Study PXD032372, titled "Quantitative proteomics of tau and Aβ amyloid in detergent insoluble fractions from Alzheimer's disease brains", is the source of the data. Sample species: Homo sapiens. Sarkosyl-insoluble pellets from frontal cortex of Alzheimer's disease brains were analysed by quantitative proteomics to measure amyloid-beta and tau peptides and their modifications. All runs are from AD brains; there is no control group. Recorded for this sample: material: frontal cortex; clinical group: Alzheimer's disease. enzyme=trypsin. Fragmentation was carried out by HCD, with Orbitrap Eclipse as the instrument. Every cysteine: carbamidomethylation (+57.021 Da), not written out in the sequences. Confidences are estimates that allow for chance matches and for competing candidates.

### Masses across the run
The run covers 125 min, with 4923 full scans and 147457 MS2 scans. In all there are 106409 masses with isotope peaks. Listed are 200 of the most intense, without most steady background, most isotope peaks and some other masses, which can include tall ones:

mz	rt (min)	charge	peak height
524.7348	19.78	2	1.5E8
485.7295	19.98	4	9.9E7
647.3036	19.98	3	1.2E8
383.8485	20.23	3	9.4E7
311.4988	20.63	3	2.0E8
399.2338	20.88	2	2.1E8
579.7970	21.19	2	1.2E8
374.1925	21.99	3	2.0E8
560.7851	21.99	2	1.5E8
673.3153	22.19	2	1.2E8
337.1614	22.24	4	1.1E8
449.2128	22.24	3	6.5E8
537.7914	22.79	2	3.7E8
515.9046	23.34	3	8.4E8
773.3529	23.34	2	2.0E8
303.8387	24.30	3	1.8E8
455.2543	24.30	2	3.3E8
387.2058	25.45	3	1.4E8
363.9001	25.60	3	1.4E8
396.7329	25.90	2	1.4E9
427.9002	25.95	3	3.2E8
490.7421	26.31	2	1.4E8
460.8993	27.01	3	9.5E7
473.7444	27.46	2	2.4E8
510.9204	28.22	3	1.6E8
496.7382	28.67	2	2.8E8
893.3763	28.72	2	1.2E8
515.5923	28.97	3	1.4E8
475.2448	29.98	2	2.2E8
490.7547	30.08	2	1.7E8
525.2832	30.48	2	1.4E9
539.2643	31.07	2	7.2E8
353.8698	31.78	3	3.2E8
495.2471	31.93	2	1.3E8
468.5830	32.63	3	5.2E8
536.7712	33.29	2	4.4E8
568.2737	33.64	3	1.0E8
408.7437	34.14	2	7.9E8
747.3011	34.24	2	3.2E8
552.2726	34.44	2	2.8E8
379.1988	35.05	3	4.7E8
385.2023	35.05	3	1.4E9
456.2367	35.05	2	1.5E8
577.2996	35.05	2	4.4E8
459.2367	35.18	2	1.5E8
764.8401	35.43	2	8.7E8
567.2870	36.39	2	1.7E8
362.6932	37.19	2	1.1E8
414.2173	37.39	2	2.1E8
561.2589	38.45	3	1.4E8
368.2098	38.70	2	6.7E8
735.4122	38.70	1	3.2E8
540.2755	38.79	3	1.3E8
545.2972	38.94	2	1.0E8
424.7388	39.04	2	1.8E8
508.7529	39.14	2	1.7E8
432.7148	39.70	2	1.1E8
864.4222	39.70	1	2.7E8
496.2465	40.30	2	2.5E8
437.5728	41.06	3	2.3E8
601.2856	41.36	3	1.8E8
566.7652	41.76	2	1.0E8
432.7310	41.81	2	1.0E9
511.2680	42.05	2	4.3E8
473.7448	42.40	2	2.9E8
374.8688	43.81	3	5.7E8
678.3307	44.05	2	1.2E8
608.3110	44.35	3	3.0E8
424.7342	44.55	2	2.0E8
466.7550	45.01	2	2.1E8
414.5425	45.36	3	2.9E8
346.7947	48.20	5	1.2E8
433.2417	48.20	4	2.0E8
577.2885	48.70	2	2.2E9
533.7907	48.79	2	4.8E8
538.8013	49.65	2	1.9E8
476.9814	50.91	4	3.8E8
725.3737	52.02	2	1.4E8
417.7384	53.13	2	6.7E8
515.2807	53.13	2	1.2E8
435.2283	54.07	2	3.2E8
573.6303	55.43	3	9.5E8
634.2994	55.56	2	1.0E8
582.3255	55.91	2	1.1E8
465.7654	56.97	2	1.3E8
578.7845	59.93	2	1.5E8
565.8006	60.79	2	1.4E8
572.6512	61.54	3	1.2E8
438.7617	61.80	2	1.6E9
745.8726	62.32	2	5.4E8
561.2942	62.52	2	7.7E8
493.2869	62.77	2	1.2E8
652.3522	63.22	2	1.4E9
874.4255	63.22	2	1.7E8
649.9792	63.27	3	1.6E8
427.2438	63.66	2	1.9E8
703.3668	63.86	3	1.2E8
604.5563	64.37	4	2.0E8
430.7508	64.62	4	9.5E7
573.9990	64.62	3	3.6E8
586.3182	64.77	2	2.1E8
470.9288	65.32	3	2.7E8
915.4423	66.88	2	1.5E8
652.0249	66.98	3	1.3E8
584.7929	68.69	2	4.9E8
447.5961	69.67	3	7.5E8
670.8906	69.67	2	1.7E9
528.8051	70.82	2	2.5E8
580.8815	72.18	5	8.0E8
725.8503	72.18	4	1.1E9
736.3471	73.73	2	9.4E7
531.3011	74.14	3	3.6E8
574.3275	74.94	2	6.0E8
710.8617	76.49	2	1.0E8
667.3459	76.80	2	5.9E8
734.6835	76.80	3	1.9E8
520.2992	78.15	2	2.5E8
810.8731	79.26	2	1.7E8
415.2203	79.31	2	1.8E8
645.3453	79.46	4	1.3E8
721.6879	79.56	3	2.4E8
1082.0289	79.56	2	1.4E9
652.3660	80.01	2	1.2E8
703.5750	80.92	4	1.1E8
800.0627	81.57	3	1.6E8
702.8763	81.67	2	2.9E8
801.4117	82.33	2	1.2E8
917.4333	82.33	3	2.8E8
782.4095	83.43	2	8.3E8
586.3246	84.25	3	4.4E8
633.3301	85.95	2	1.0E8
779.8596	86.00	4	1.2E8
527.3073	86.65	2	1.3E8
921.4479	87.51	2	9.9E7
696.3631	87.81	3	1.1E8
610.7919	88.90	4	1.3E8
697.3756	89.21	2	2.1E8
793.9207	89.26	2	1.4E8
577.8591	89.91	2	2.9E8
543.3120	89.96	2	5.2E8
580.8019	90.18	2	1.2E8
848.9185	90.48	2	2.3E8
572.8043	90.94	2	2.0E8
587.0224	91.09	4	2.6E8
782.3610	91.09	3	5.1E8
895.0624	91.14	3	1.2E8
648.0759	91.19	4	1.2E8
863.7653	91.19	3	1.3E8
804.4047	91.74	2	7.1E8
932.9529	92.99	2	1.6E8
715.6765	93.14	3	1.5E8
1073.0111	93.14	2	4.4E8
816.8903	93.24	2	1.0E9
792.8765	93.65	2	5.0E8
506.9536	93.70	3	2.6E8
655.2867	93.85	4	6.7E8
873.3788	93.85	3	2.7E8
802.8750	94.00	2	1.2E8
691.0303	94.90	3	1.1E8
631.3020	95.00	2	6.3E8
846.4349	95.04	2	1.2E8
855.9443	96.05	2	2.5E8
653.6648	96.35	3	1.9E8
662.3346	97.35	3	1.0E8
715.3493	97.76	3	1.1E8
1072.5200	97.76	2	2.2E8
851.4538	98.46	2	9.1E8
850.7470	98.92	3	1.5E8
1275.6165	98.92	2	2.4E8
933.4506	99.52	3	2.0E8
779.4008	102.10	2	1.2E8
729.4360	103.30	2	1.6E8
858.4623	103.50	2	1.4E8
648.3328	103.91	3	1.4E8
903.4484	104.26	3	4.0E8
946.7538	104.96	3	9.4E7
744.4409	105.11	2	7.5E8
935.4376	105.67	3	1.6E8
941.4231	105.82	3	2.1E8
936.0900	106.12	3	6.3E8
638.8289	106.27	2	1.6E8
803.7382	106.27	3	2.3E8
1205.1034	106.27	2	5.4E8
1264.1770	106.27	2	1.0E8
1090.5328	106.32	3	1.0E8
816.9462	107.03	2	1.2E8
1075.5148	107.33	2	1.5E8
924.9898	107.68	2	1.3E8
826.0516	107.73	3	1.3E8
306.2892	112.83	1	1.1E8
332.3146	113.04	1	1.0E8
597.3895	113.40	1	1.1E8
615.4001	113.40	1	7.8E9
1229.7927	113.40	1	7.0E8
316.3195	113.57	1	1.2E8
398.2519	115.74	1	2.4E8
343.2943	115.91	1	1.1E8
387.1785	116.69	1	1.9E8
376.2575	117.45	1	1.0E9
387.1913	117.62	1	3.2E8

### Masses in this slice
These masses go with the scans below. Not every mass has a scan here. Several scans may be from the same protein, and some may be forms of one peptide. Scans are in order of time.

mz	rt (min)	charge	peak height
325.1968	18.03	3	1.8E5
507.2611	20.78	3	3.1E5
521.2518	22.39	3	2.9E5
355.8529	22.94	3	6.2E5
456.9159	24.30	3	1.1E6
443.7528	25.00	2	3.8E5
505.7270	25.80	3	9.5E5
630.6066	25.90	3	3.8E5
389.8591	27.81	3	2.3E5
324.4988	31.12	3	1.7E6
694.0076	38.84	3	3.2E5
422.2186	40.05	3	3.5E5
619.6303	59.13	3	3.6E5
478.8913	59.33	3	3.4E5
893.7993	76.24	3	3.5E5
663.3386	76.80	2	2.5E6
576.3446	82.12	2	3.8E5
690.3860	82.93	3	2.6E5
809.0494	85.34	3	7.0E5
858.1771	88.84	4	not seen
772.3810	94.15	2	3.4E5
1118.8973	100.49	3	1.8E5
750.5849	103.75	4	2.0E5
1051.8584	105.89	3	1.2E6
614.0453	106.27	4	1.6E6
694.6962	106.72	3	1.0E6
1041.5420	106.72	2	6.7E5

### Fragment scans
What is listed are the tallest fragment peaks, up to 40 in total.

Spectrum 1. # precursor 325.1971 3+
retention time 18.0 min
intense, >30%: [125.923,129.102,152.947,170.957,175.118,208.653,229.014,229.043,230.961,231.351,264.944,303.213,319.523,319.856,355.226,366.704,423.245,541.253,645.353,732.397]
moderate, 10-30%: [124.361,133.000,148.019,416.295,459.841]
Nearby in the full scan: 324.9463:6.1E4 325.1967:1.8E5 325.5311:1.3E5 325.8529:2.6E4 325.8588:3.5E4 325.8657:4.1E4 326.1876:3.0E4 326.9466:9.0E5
First choice: unassigned

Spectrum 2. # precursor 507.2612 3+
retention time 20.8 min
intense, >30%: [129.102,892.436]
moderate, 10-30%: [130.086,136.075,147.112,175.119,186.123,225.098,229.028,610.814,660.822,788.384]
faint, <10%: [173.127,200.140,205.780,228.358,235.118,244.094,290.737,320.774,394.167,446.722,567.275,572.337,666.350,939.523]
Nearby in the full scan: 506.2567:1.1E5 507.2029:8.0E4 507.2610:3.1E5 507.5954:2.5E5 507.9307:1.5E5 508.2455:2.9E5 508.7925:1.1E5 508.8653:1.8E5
First choice: AKDQGKPEVGEYAK
Confidence in the match: 90%
Peak assignments:
m/z 147.112: y1
m/z 567.275: y5
m/z 892.436: y8
m/z 446.722: y8^2+
m/z 660.822: y12^2+
m/z 200.140: b2
m/z 129.102: y1-H2O
m/z 130.086: y1-NH3
m/z 136.075: Imm-Y

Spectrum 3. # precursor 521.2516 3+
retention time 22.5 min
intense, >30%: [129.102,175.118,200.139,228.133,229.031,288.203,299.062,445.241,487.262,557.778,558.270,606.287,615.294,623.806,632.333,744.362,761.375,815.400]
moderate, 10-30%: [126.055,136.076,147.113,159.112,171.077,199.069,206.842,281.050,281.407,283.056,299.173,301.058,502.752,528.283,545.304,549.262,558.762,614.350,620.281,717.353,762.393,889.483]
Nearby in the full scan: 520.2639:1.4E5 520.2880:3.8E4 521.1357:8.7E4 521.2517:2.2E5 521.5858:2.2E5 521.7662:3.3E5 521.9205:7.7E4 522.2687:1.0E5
First choice: ESVNQDKESQELR
Confidence in the match: 99%
Peak assignments:
m/z 175.118: y1
m/z 288.203: y2
m/z 545.304: y4
m/z 632.333: y5
m/z 761.375: y6
m/z 889.483: y7
m/z 445.241: y7^2+
m/z 502.752: y8^2+
m/z 623.806: y10^2+
m/z 528.283: y4-NH3
m/z 744.362: y6-NH3
m/z 557.778: y9-H2O^2+
m/z 558.270: y9-NH3^2+
m/z 615.294: y10-NH3^2+
m/z 199.069: b2-H2O

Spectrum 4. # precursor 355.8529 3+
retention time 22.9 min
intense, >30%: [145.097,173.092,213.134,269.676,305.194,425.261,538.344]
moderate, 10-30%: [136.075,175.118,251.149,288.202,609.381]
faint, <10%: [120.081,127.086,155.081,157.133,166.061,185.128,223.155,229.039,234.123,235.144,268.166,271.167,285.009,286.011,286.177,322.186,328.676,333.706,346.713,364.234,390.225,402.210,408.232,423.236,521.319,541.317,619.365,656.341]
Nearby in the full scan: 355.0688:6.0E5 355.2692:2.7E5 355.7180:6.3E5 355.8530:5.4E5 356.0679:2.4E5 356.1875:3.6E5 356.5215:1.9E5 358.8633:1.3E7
First choice: YVFDTHKR
Confidence in the match: 90%
Peak assignments:
m/z 175.118: y1
m/z 541.317: y4
m/z 656.341: y5
m/z 328.676: y5^2+
m/z 402.210: y6^2+
m/z 235.144: a2
m/z 120.081: Imm-F
m/z 136.075: Imm-Y

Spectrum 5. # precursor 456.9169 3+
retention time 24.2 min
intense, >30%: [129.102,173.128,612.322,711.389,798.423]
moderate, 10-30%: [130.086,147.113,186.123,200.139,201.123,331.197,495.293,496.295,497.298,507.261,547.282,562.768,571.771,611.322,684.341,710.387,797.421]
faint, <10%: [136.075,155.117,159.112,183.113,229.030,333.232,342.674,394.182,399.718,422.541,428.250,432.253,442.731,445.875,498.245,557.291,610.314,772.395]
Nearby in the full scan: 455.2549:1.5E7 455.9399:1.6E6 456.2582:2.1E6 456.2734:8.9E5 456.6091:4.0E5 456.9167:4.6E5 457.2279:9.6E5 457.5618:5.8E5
First choice: HQQIPLHSPPSK
Confidence in the match: 90%
Peak assignments:
m/z 147.113: y1
m/z 331.197: y3
m/z 428.250: y4
m/z 394.182: b3
m/z 507.261: b4
m/z 129.102: y1-H2O
m/z 130.086: y1-NH3

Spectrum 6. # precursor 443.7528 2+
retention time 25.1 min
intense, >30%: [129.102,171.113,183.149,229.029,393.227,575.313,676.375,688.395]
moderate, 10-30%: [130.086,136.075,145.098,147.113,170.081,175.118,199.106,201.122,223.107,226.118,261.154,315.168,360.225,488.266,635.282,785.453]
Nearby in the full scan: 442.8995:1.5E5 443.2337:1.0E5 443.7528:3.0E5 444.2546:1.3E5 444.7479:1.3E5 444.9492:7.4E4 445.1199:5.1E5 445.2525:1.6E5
First choice: TPLSQVNK
Confidence in the match: 99%
Peak assignments:
m/z 147.113: y1
m/z 261.154: y2
m/z 360.225: y3
m/z 575.313: y5
m/z 688.395: y6
m/z 785.453: y7
m/z 393.227: y7^2+
m/z 199.106: b2
m/z 129.102: y1-H2O
m/z 130.086: y1-NH3
m/z 171.113: a2
m/z 201.122: internal LS
m/z 315.168: internal SQV

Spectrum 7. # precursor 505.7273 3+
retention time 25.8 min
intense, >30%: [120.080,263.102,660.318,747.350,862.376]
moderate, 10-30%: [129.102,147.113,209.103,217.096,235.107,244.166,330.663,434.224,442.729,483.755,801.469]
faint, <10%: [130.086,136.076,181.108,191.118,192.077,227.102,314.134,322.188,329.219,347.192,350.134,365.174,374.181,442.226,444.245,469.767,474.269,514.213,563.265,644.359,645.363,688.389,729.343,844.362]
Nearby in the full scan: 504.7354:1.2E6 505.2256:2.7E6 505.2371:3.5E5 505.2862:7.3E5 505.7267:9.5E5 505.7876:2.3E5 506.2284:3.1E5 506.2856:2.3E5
First choice: no peptide assigned
A peptide near this m/z would explain some peaks: FDSPESAEK, 2+, precursor 505.23. Ions: y1 147.113, b2 263.102, y3 347.192, b3 350.134, y4 434.224, y5 563.265, y6 660.318, y7 747.350, y8 862.376

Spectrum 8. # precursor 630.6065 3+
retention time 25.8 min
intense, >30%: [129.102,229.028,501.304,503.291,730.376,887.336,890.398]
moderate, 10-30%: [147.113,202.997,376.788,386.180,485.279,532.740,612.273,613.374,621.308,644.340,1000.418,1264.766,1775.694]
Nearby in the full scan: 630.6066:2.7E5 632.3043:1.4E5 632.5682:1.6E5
First choice: RNDPECDLCGGDPEKK
Confidence in the match: 90%
Peak assignments:
m/z 147.113: y1
m/z 501.304: y4
m/z 730.376: y7
m/z 890.398: y8
m/z 386.180: b3
m/z 612.273: b5
m/z 887.336: b7
m/z 1000.418: b8
m/z 129.102: y1-H2O

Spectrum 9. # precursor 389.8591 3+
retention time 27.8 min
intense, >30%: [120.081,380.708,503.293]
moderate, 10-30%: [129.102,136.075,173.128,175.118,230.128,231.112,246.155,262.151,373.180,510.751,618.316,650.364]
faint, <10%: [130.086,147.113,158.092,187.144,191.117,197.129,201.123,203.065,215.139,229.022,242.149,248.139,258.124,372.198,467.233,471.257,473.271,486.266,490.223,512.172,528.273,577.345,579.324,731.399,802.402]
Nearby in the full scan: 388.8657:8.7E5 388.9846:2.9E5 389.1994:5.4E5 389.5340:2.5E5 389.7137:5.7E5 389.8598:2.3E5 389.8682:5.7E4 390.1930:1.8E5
First choice: FSDSLKEDAR
Confidence in the match: 99%
Peak assignments:
m/z 175.118: y1
m/z 246.155: y2
m/z 490.223: y4
m/z 618.316: y5
m/z 731.399: y6
m/z 467.233: y8^2+
m/z 510.751: y9^2+
m/z 158.092: y1-NH3
m/z 120.081: Imm-F

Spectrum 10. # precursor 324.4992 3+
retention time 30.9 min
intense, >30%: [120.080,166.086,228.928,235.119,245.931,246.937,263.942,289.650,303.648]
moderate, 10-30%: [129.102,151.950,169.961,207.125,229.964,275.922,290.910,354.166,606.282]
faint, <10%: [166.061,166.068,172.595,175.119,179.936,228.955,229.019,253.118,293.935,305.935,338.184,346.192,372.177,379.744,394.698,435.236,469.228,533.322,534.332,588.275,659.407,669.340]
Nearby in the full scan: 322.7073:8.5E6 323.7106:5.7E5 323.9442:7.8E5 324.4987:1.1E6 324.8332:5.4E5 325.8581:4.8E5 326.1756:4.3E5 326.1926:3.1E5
First choice: HPHPHLSF
Confidence in the match: 99%
Peak assignments:
m/z 166.086: y1
m/z 253.118: y2
m/z 235.119: b2
m/z 372.177: b3
m/z 469.228: b4
m/z 606.282: b5
m/z 303.648: b5^2+
m/z 354.166: b3-H2O
m/z 588.275: b5-H2O
m/z 394.698: b7-H2O^2+
m/z 207.125: a2
m/z 338.184: internal HLS
m/z 435.236: internal PHLS
m/z 120.080: Imm-F

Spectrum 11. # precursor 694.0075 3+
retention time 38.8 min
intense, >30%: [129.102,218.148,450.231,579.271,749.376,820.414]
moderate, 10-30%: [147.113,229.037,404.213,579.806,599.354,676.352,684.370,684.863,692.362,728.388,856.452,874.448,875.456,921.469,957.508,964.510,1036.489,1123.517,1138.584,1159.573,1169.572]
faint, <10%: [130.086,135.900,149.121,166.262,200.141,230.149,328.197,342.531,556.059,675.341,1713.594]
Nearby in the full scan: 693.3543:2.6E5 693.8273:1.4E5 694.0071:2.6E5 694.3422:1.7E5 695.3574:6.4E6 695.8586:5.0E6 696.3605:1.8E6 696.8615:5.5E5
First choice: KAQSLAEQTSDTAGLESSTR
Confidence in the match: 99%
Peak assignments:
m/z 450.231: y4
m/z 579.271: y5
m/z 692.362: y6
m/z 749.376: y7
m/z 820.414: y8
m/z 921.469: y9
m/z 1036.489: y10
m/z 1123.517: y11
m/z 200.141: b2
m/z 328.197: b3
m/z 599.354: b6
m/z 728.388: b7
m/z 856.452: b8
m/z 957.508: b9
m/z 1159.573: b11
m/z 675.341: y6-NH3

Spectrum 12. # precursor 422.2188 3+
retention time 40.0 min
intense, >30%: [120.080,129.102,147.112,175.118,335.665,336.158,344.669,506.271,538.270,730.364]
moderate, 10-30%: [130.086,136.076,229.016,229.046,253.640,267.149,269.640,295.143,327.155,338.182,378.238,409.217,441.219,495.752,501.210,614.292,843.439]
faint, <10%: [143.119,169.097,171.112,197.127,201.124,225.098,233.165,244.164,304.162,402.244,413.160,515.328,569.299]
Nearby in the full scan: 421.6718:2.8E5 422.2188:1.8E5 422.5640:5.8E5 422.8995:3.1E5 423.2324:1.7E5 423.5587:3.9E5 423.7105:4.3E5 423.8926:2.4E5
First choice: HTDFLLPHER
Confidence in the match: 90%
Peak assignments:
m/z 175.118: y1
m/z 304.162: y2
m/z 441.219: y3
m/z 538.270: y4
m/z 269.640: y4^2+
m/z 501.210: b4
m/z 614.292: b5
m/z 120.080: Imm-F

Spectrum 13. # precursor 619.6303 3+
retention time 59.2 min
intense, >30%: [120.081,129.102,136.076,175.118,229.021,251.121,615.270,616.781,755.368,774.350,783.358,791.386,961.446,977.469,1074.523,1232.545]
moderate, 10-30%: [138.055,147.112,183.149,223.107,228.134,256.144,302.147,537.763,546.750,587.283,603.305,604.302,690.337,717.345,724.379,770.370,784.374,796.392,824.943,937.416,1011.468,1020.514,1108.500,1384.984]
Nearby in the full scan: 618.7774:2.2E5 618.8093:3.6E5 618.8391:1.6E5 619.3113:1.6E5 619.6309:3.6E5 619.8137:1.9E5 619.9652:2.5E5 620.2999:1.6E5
First choice: RDDVEPAPWTSEGIER
Confidence in the match: 90%
Peak assignments:
m/z 175.118: y1
m/z 603.305: y5
m/z 690.337: y6
m/z 791.386: y7
m/z 977.469: y8
m/z 1074.523: y9
m/z 537.763: y9^2+
m/z 615.270: b5
m/z 783.358: b7
m/z 774.350: y7-NH3
m/z 784.374: y14-H2O^2+
m/z 755.368: a7

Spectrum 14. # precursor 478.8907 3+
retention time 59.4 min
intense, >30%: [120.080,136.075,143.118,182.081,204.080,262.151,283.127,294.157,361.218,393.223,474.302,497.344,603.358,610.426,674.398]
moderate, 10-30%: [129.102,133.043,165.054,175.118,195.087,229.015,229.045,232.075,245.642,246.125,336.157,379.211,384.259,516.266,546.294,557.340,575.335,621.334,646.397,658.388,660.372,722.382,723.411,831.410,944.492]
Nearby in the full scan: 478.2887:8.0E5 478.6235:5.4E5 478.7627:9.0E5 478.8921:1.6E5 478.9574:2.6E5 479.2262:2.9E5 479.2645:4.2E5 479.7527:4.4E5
First choice: CAVCLDTVHFGR
Confidence in the match: 99%
Peak assignments:
m/z 175.118: y1
m/z 379.211: y3
m/z 516.266: y4
m/z 831.410: y7
m/z 944.492: y8
m/z 232.075: b2
m/z 133.043: a1
m/z 204.080: a2
m/z 120.080: Imm-F

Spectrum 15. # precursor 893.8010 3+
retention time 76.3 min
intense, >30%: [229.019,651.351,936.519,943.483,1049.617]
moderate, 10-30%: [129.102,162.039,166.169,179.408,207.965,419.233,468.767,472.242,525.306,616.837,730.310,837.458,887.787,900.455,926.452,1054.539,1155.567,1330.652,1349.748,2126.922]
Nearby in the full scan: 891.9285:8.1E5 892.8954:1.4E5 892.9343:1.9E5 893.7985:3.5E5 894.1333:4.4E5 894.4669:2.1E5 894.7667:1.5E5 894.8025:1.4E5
First choice: RPLLDNQVINSVCVQPELQNNTK
Confidence in the match: 60%
Peak assignments:
m/z 943.483: y8
m/z 472.242: y8^2+
m/z 1330.652: y11
m/z 837.458: b7
m/z 419.233: b7^2+
m/z 936.519: b8
m/z 468.767: b8^2+
m/z 1049.617: b9
m/z 525.306: b9^2+
m/z 1349.748: b12
m/z 129.102: y1-H2O
m/z 926.452: y8-NH3
m/z 616.837: b11-H2O^2+
m/z 887.787: p-H2O^3+

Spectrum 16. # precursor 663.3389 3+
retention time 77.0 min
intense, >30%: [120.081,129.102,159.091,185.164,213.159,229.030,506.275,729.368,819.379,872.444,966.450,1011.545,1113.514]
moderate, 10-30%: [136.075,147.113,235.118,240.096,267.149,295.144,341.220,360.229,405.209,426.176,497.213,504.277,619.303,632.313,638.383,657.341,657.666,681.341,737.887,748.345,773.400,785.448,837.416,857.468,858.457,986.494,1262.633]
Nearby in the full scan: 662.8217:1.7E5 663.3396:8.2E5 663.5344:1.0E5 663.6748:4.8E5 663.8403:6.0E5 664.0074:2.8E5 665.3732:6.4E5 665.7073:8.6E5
First choice: QQWALVEFEKPVTCPR
Confidence in the match: 99%
Peak assignments:
m/z 632.313: y5
m/z 729.368: y6
m/z 857.468: y7
m/z 986.494: y8
m/z 1262.633: y10
m/z 681.341: y11^2+
m/z 737.887: y12^2+
m/z 773.400: y13^2+
m/z 240.096: b2-NH3
m/z 426.176: b3-NH3
m/z 497.213: b4-NH3
m/z 837.416: b7-H2O
m/z 1113.514: b9-H2O
m/z 657.341: p-H2O^3+
m/z 657.666: p-NH3^3+
m/z 120.081: Imm-F
m/z 159.091: Imm-W
Further peaks fit a co-eluting peptide: LVFFAEDVGSNK, 2+, precursor 663.34. Ions: y1 147.113, b2 213.159, b3 360.229, y4 405.209, y5 504.277, y6 619.303, y7 748.345, y8 819.379, y9 966.450

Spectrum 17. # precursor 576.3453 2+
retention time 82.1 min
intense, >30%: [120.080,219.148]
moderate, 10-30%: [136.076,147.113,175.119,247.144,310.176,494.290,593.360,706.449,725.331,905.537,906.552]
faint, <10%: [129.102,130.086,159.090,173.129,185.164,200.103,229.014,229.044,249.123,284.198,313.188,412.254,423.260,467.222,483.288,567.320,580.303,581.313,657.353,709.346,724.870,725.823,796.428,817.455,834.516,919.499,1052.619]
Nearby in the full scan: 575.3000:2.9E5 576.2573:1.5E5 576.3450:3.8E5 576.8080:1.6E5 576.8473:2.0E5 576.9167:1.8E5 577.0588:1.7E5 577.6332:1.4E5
First choice: VFAQLVAIYK
Confidence in the match: 99%
Peak assignments:
m/z 147.113: y1
m/z 310.176: y2
m/z 423.260: y3
m/z 494.290: y4
m/z 593.360: y5
m/z 706.449: y6
m/z 834.516: y7
m/z 905.537: y8
m/z 1052.619: y9
m/z 247.144: b2
m/z 129.102: y1-H2O
m/z 130.086: y1-NH3
m/z 219.148: a2
m/z 200.103: internal AQ
m/z 284.198: internal LVA
m/z 313.188: internal AQL
m/z 412.254: internal AQLV
m/z 120.080: Imm-F
m/z 136.076: Imm-Y

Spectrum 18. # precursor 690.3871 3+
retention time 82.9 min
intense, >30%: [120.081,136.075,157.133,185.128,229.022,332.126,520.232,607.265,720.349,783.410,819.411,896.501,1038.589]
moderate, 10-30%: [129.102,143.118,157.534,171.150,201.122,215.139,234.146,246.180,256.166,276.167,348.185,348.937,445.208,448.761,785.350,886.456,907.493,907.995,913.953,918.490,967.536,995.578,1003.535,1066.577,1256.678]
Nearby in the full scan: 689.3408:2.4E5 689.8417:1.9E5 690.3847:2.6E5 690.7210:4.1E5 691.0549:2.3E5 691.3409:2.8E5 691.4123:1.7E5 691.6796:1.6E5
First choice: IAAPLTKVDEIVVLSGDNSK
Confidence in the match: 99%
Peak assignments:
m/z 234.146: y2
m/z 348.185: y3
m/z 520.232: y5
m/z 607.265: y6
m/z 720.349: y7
m/z 819.411: y8
m/z 918.490: y9
m/z 907.493: y17^2+
m/z 185.128: b2
m/z 256.166: b3
m/z 1038.589: b10
m/z 129.102: y1-H2O
m/z 445.208: y4-H2O
m/z 157.133: a2
m/z 201.122: internal LS
m/z 215.139: internal LT
m/z 907.995: y17^2+ iso1

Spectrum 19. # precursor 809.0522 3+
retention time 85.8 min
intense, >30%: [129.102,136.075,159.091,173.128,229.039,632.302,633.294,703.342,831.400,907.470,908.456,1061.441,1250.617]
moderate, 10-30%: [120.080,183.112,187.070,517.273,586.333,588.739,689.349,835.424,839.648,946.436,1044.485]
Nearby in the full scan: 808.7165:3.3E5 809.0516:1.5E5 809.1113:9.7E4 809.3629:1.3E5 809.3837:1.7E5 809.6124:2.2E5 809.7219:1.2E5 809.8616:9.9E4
First choice: KISCLSFALDDLDDQADAAEAR via the M+1 peak
Confidence in the match: 90%
Peak assignments:
m/z 517.273: y5
m/z 632.302: y6
m/z 703.342: y7
m/z 831.400: y8
m/z 946.436: y9
m/z 1061.441: y10
m/z 907.470: b8
m/z 1250.617: b11
m/z 120.080: Imm-F

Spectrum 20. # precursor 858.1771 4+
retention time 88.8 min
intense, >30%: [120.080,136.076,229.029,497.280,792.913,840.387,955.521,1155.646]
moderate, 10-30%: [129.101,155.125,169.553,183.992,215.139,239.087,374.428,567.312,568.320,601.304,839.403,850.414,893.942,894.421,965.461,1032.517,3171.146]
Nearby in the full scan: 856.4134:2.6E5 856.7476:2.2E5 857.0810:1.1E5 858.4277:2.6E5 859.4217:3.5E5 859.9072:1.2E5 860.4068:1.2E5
First choice: no reliable match

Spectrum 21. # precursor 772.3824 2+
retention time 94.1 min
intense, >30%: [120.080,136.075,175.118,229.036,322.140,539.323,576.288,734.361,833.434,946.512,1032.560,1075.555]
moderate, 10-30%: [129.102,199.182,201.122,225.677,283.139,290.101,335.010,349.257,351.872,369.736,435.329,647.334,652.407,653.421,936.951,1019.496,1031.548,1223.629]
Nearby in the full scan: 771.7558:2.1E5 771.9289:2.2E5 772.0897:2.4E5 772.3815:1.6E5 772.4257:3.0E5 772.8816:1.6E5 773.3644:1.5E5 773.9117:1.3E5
First choice: SAYFELVSALCQR
Confidence in the match: 99%
Peak assignments:
m/z 175.118: y1
m/z 576.288: y4
m/z 647.334: y5
m/z 734.361: y6
m/z 833.434: y7
m/z 946.512: y8
m/z 1075.555: y9
m/z 322.140: b3
m/z 120.080: Imm-F
m/z 136.075: Imm-Y

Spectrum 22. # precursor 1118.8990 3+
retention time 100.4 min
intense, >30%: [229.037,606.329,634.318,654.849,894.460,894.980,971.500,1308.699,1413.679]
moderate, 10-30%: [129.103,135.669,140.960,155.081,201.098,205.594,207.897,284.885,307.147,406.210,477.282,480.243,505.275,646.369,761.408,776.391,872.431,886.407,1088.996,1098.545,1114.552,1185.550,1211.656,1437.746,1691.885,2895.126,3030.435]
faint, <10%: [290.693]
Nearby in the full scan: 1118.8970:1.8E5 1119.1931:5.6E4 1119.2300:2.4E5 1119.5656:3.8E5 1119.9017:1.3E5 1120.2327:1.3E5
First choice: DISPEKSELDLGEPGPPGVEPPPQLLDIQCK
Confidence in the match: 90%
Peak assignments:
m/z 307.147: y2
m/z 776.391: y6
m/z 1211.656: y10
m/z 606.329: y10^2+
m/z 1308.699: y11
m/z 654.849: y11^2+
m/z 1437.746: y12
m/z 894.460: y16^2+
m/z 971.500: y18^2+
m/z 886.407: b8
m/z 1413.679: b13
m/z 129.103: y1-H2O
m/z 634.318: b12-NH3^2+
m/z 872.431: b17-H2O^2+
m/z 155.081: internal PG
m/z 406.210: internal PGPPG
m/z 480.243: internal PPGVE
m/z 505.275: internal PGPPGV

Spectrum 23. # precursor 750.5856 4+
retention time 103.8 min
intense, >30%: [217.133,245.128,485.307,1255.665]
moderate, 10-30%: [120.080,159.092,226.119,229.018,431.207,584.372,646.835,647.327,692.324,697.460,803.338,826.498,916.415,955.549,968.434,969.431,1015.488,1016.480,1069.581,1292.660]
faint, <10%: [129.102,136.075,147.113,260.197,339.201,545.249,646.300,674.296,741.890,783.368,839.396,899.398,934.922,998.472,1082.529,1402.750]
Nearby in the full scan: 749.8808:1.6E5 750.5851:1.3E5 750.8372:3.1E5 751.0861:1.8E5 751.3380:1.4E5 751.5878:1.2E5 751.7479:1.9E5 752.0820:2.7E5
First choice: DGKDYIFEVM(+15.99)DCSMPLIGEHQVEDR
Confidence in the match: 50%
Close rivals: DGKDYIFEVMDCSM(+15.99)PLIGEHQVEDR, probability 40%
Peak assignments (best match):
m/z 783.368: y6
m/z 969.431: y8
m/z 1082.529: y9
m/z 1292.660: y11
m/z 646.835: y11^2+
m/z 692.324: b6
m/z 839.396: b7
m/z 968.434: b8
m/z 120.080: Imm-F
m/z 136.075: Imm-Y

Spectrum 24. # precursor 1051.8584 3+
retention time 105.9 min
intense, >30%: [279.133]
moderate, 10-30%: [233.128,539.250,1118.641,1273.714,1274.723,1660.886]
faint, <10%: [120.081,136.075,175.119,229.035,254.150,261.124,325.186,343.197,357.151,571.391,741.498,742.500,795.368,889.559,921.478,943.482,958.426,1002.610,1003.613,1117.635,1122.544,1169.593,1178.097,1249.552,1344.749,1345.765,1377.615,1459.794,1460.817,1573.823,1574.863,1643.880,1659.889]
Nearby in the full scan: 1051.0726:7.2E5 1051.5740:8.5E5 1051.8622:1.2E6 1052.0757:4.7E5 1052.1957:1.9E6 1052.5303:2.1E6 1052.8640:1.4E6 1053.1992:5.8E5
First choice: YPSYGLNYYQQKPVALINNQFLPYPY
Confidence in the match: 90%
Peak assignments:
m/z 279.133: y2
m/z 539.250: y4
m/z 261.124: b2
m/z 795.368: b7
m/z 958.426: b8
m/z 1249.552: b10
m/z 1377.615: b11
m/z 943.482: b16^2+
m/z 1178.097: b20^2+
m/z 1169.593: b20-NH3^2+
m/z 233.128: a2
m/z 357.151: internal NNQ
m/z 120.081: Imm-F
m/z 136.075: Imm-Y

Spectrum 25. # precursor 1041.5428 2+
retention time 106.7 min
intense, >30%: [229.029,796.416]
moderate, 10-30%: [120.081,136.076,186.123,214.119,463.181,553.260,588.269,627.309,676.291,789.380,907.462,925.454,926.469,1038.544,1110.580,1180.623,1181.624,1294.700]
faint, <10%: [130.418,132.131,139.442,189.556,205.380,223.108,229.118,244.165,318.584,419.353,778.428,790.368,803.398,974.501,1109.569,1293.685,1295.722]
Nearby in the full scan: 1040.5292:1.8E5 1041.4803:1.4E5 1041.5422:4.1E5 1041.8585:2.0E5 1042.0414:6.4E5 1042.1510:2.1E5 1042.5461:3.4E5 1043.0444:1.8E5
First choice: NVFDEAILAALEPPETQPK
Confidence in the match: 99%
Peak assignments:
m/z 244.165: y2
m/z 796.416: y7
m/z 925.454: y8
m/z 1038.544: y9
m/z 1109.569: y10
m/z 1180.623: y11
m/z 1293.685: y12
m/z 214.119: b2
m/z 676.291: b6
m/z 789.380: b7
m/z 907.462: y8-H2O
m/z 926.469: y17-NH3^2+
m/z 186.123: a2
m/z 463.181: internal FDEA
m/z 553.260: internal PPETQ
m/z 120.081: Imm-F
m/z 1181.624: y11 iso1

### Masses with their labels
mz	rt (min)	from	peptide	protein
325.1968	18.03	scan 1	not assigned	-
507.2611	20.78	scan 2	AKDQGKPEVGEYAK	CIT
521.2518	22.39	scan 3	ESVNQDKESQELR	ZNF318
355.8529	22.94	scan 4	YVFDTHKR	EEFSEC
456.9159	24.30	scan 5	HQQIPLHSPPSK	PHC3
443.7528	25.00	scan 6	TPLSQVNK	CIT
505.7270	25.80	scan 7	not assigned	-
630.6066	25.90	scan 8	RNDPECDLCGGDPEKK	UHRF2
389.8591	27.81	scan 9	FSDSLKEDAR	NFX1
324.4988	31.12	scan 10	HPHPHLSF	CSN3 of Bos taurus, a contaminant
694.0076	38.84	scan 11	KAQSLAEQTSDTAGLESSTR	NFX1
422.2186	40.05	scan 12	HTDFLLPHER	ZNF318
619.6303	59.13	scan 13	RDDVEPAPWTSEGIER	UHRF2
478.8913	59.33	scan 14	CAVCLDTVHFGR	CIT
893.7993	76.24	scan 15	RPLLDNQVINSVCVQPELQNNTK (uncertain)	PHC3, if the peptide is right
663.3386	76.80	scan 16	QQWALVEFEKPVTCPR	EEFSEC
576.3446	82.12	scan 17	VFAQLVAIYK	SYN2
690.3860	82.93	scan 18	IAAPLTKVDEIVVLSGDNSK	FLOT2
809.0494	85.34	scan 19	KISCLSFALDDLDDQADAAEAR via the M+1 peak	FAM50B
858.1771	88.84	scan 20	not assigned	-
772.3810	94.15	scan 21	SAYFELVSALCQR	LTN1
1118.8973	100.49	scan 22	DISPEKSELDLGEPGPPGVEPPPQLLDIQCK	ZNF318
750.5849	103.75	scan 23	DGKDYIFEVM(+15.99)DCSMPLIGEHQVEDR (site uncertain)	SYN2
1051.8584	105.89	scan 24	YPSYGLNYYQQKPVALINNQFLPYPY	CSN3 of Bos taurus, a contaminant
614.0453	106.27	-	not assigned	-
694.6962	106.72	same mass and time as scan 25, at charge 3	NVFDEAILAALEPPETQPK	a variant or close relative of CDC42
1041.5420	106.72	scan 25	NVFDEAILAALEPPETQPK	a variant or close relative of CDC42

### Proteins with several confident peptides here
- Scans 2, 6 and 14: 3 peptides of Citron Rho-interacting kinase (CIT, O14578). These scans cover residues 613-626, 1376-1387 and 2013-2020 of its 2027 residues.
- Scans 3, 12 and 22: 3 peptides of Zinc finger protein 318 (ZNF318, Q5VUA4). These scans cover residues 490-499, 1711-1741 and 1753-1765 of its 2279 residues.
- Scans 4 and 16: 2 peptides of Selenocysteine-specific elongation factor (EEFSEC, P57772). These scans cover residues 409-424 and 584-591 of its 596 residues.
- Scans 8 and 13: 2 peptides of E3 ubiquitin-protein ligase UHRF2 (UHRF2, Q96PU4). These scans cover residues 326-341 and 612-627 of its 802 residues.
- Scans 9 and 11: 2 peptides of Transcriptional repressor NF-X1 (NFX1, Q12986). These scans cover residues 120-139 and 982-991 of its 1120 residues.
- Scans 10 and 24: 2 peptides of Kappa-casein (CSN3, P02668, Bos taurus), a common contaminant. These scans cover residues 56-81 and 119-126 of its 190 residues.
- Scans 17 and 23: 2 peptides of Synapsin-2 (SYN2, Q92777). These scans cover residues 228-237 and 379-403 of its 582 residues.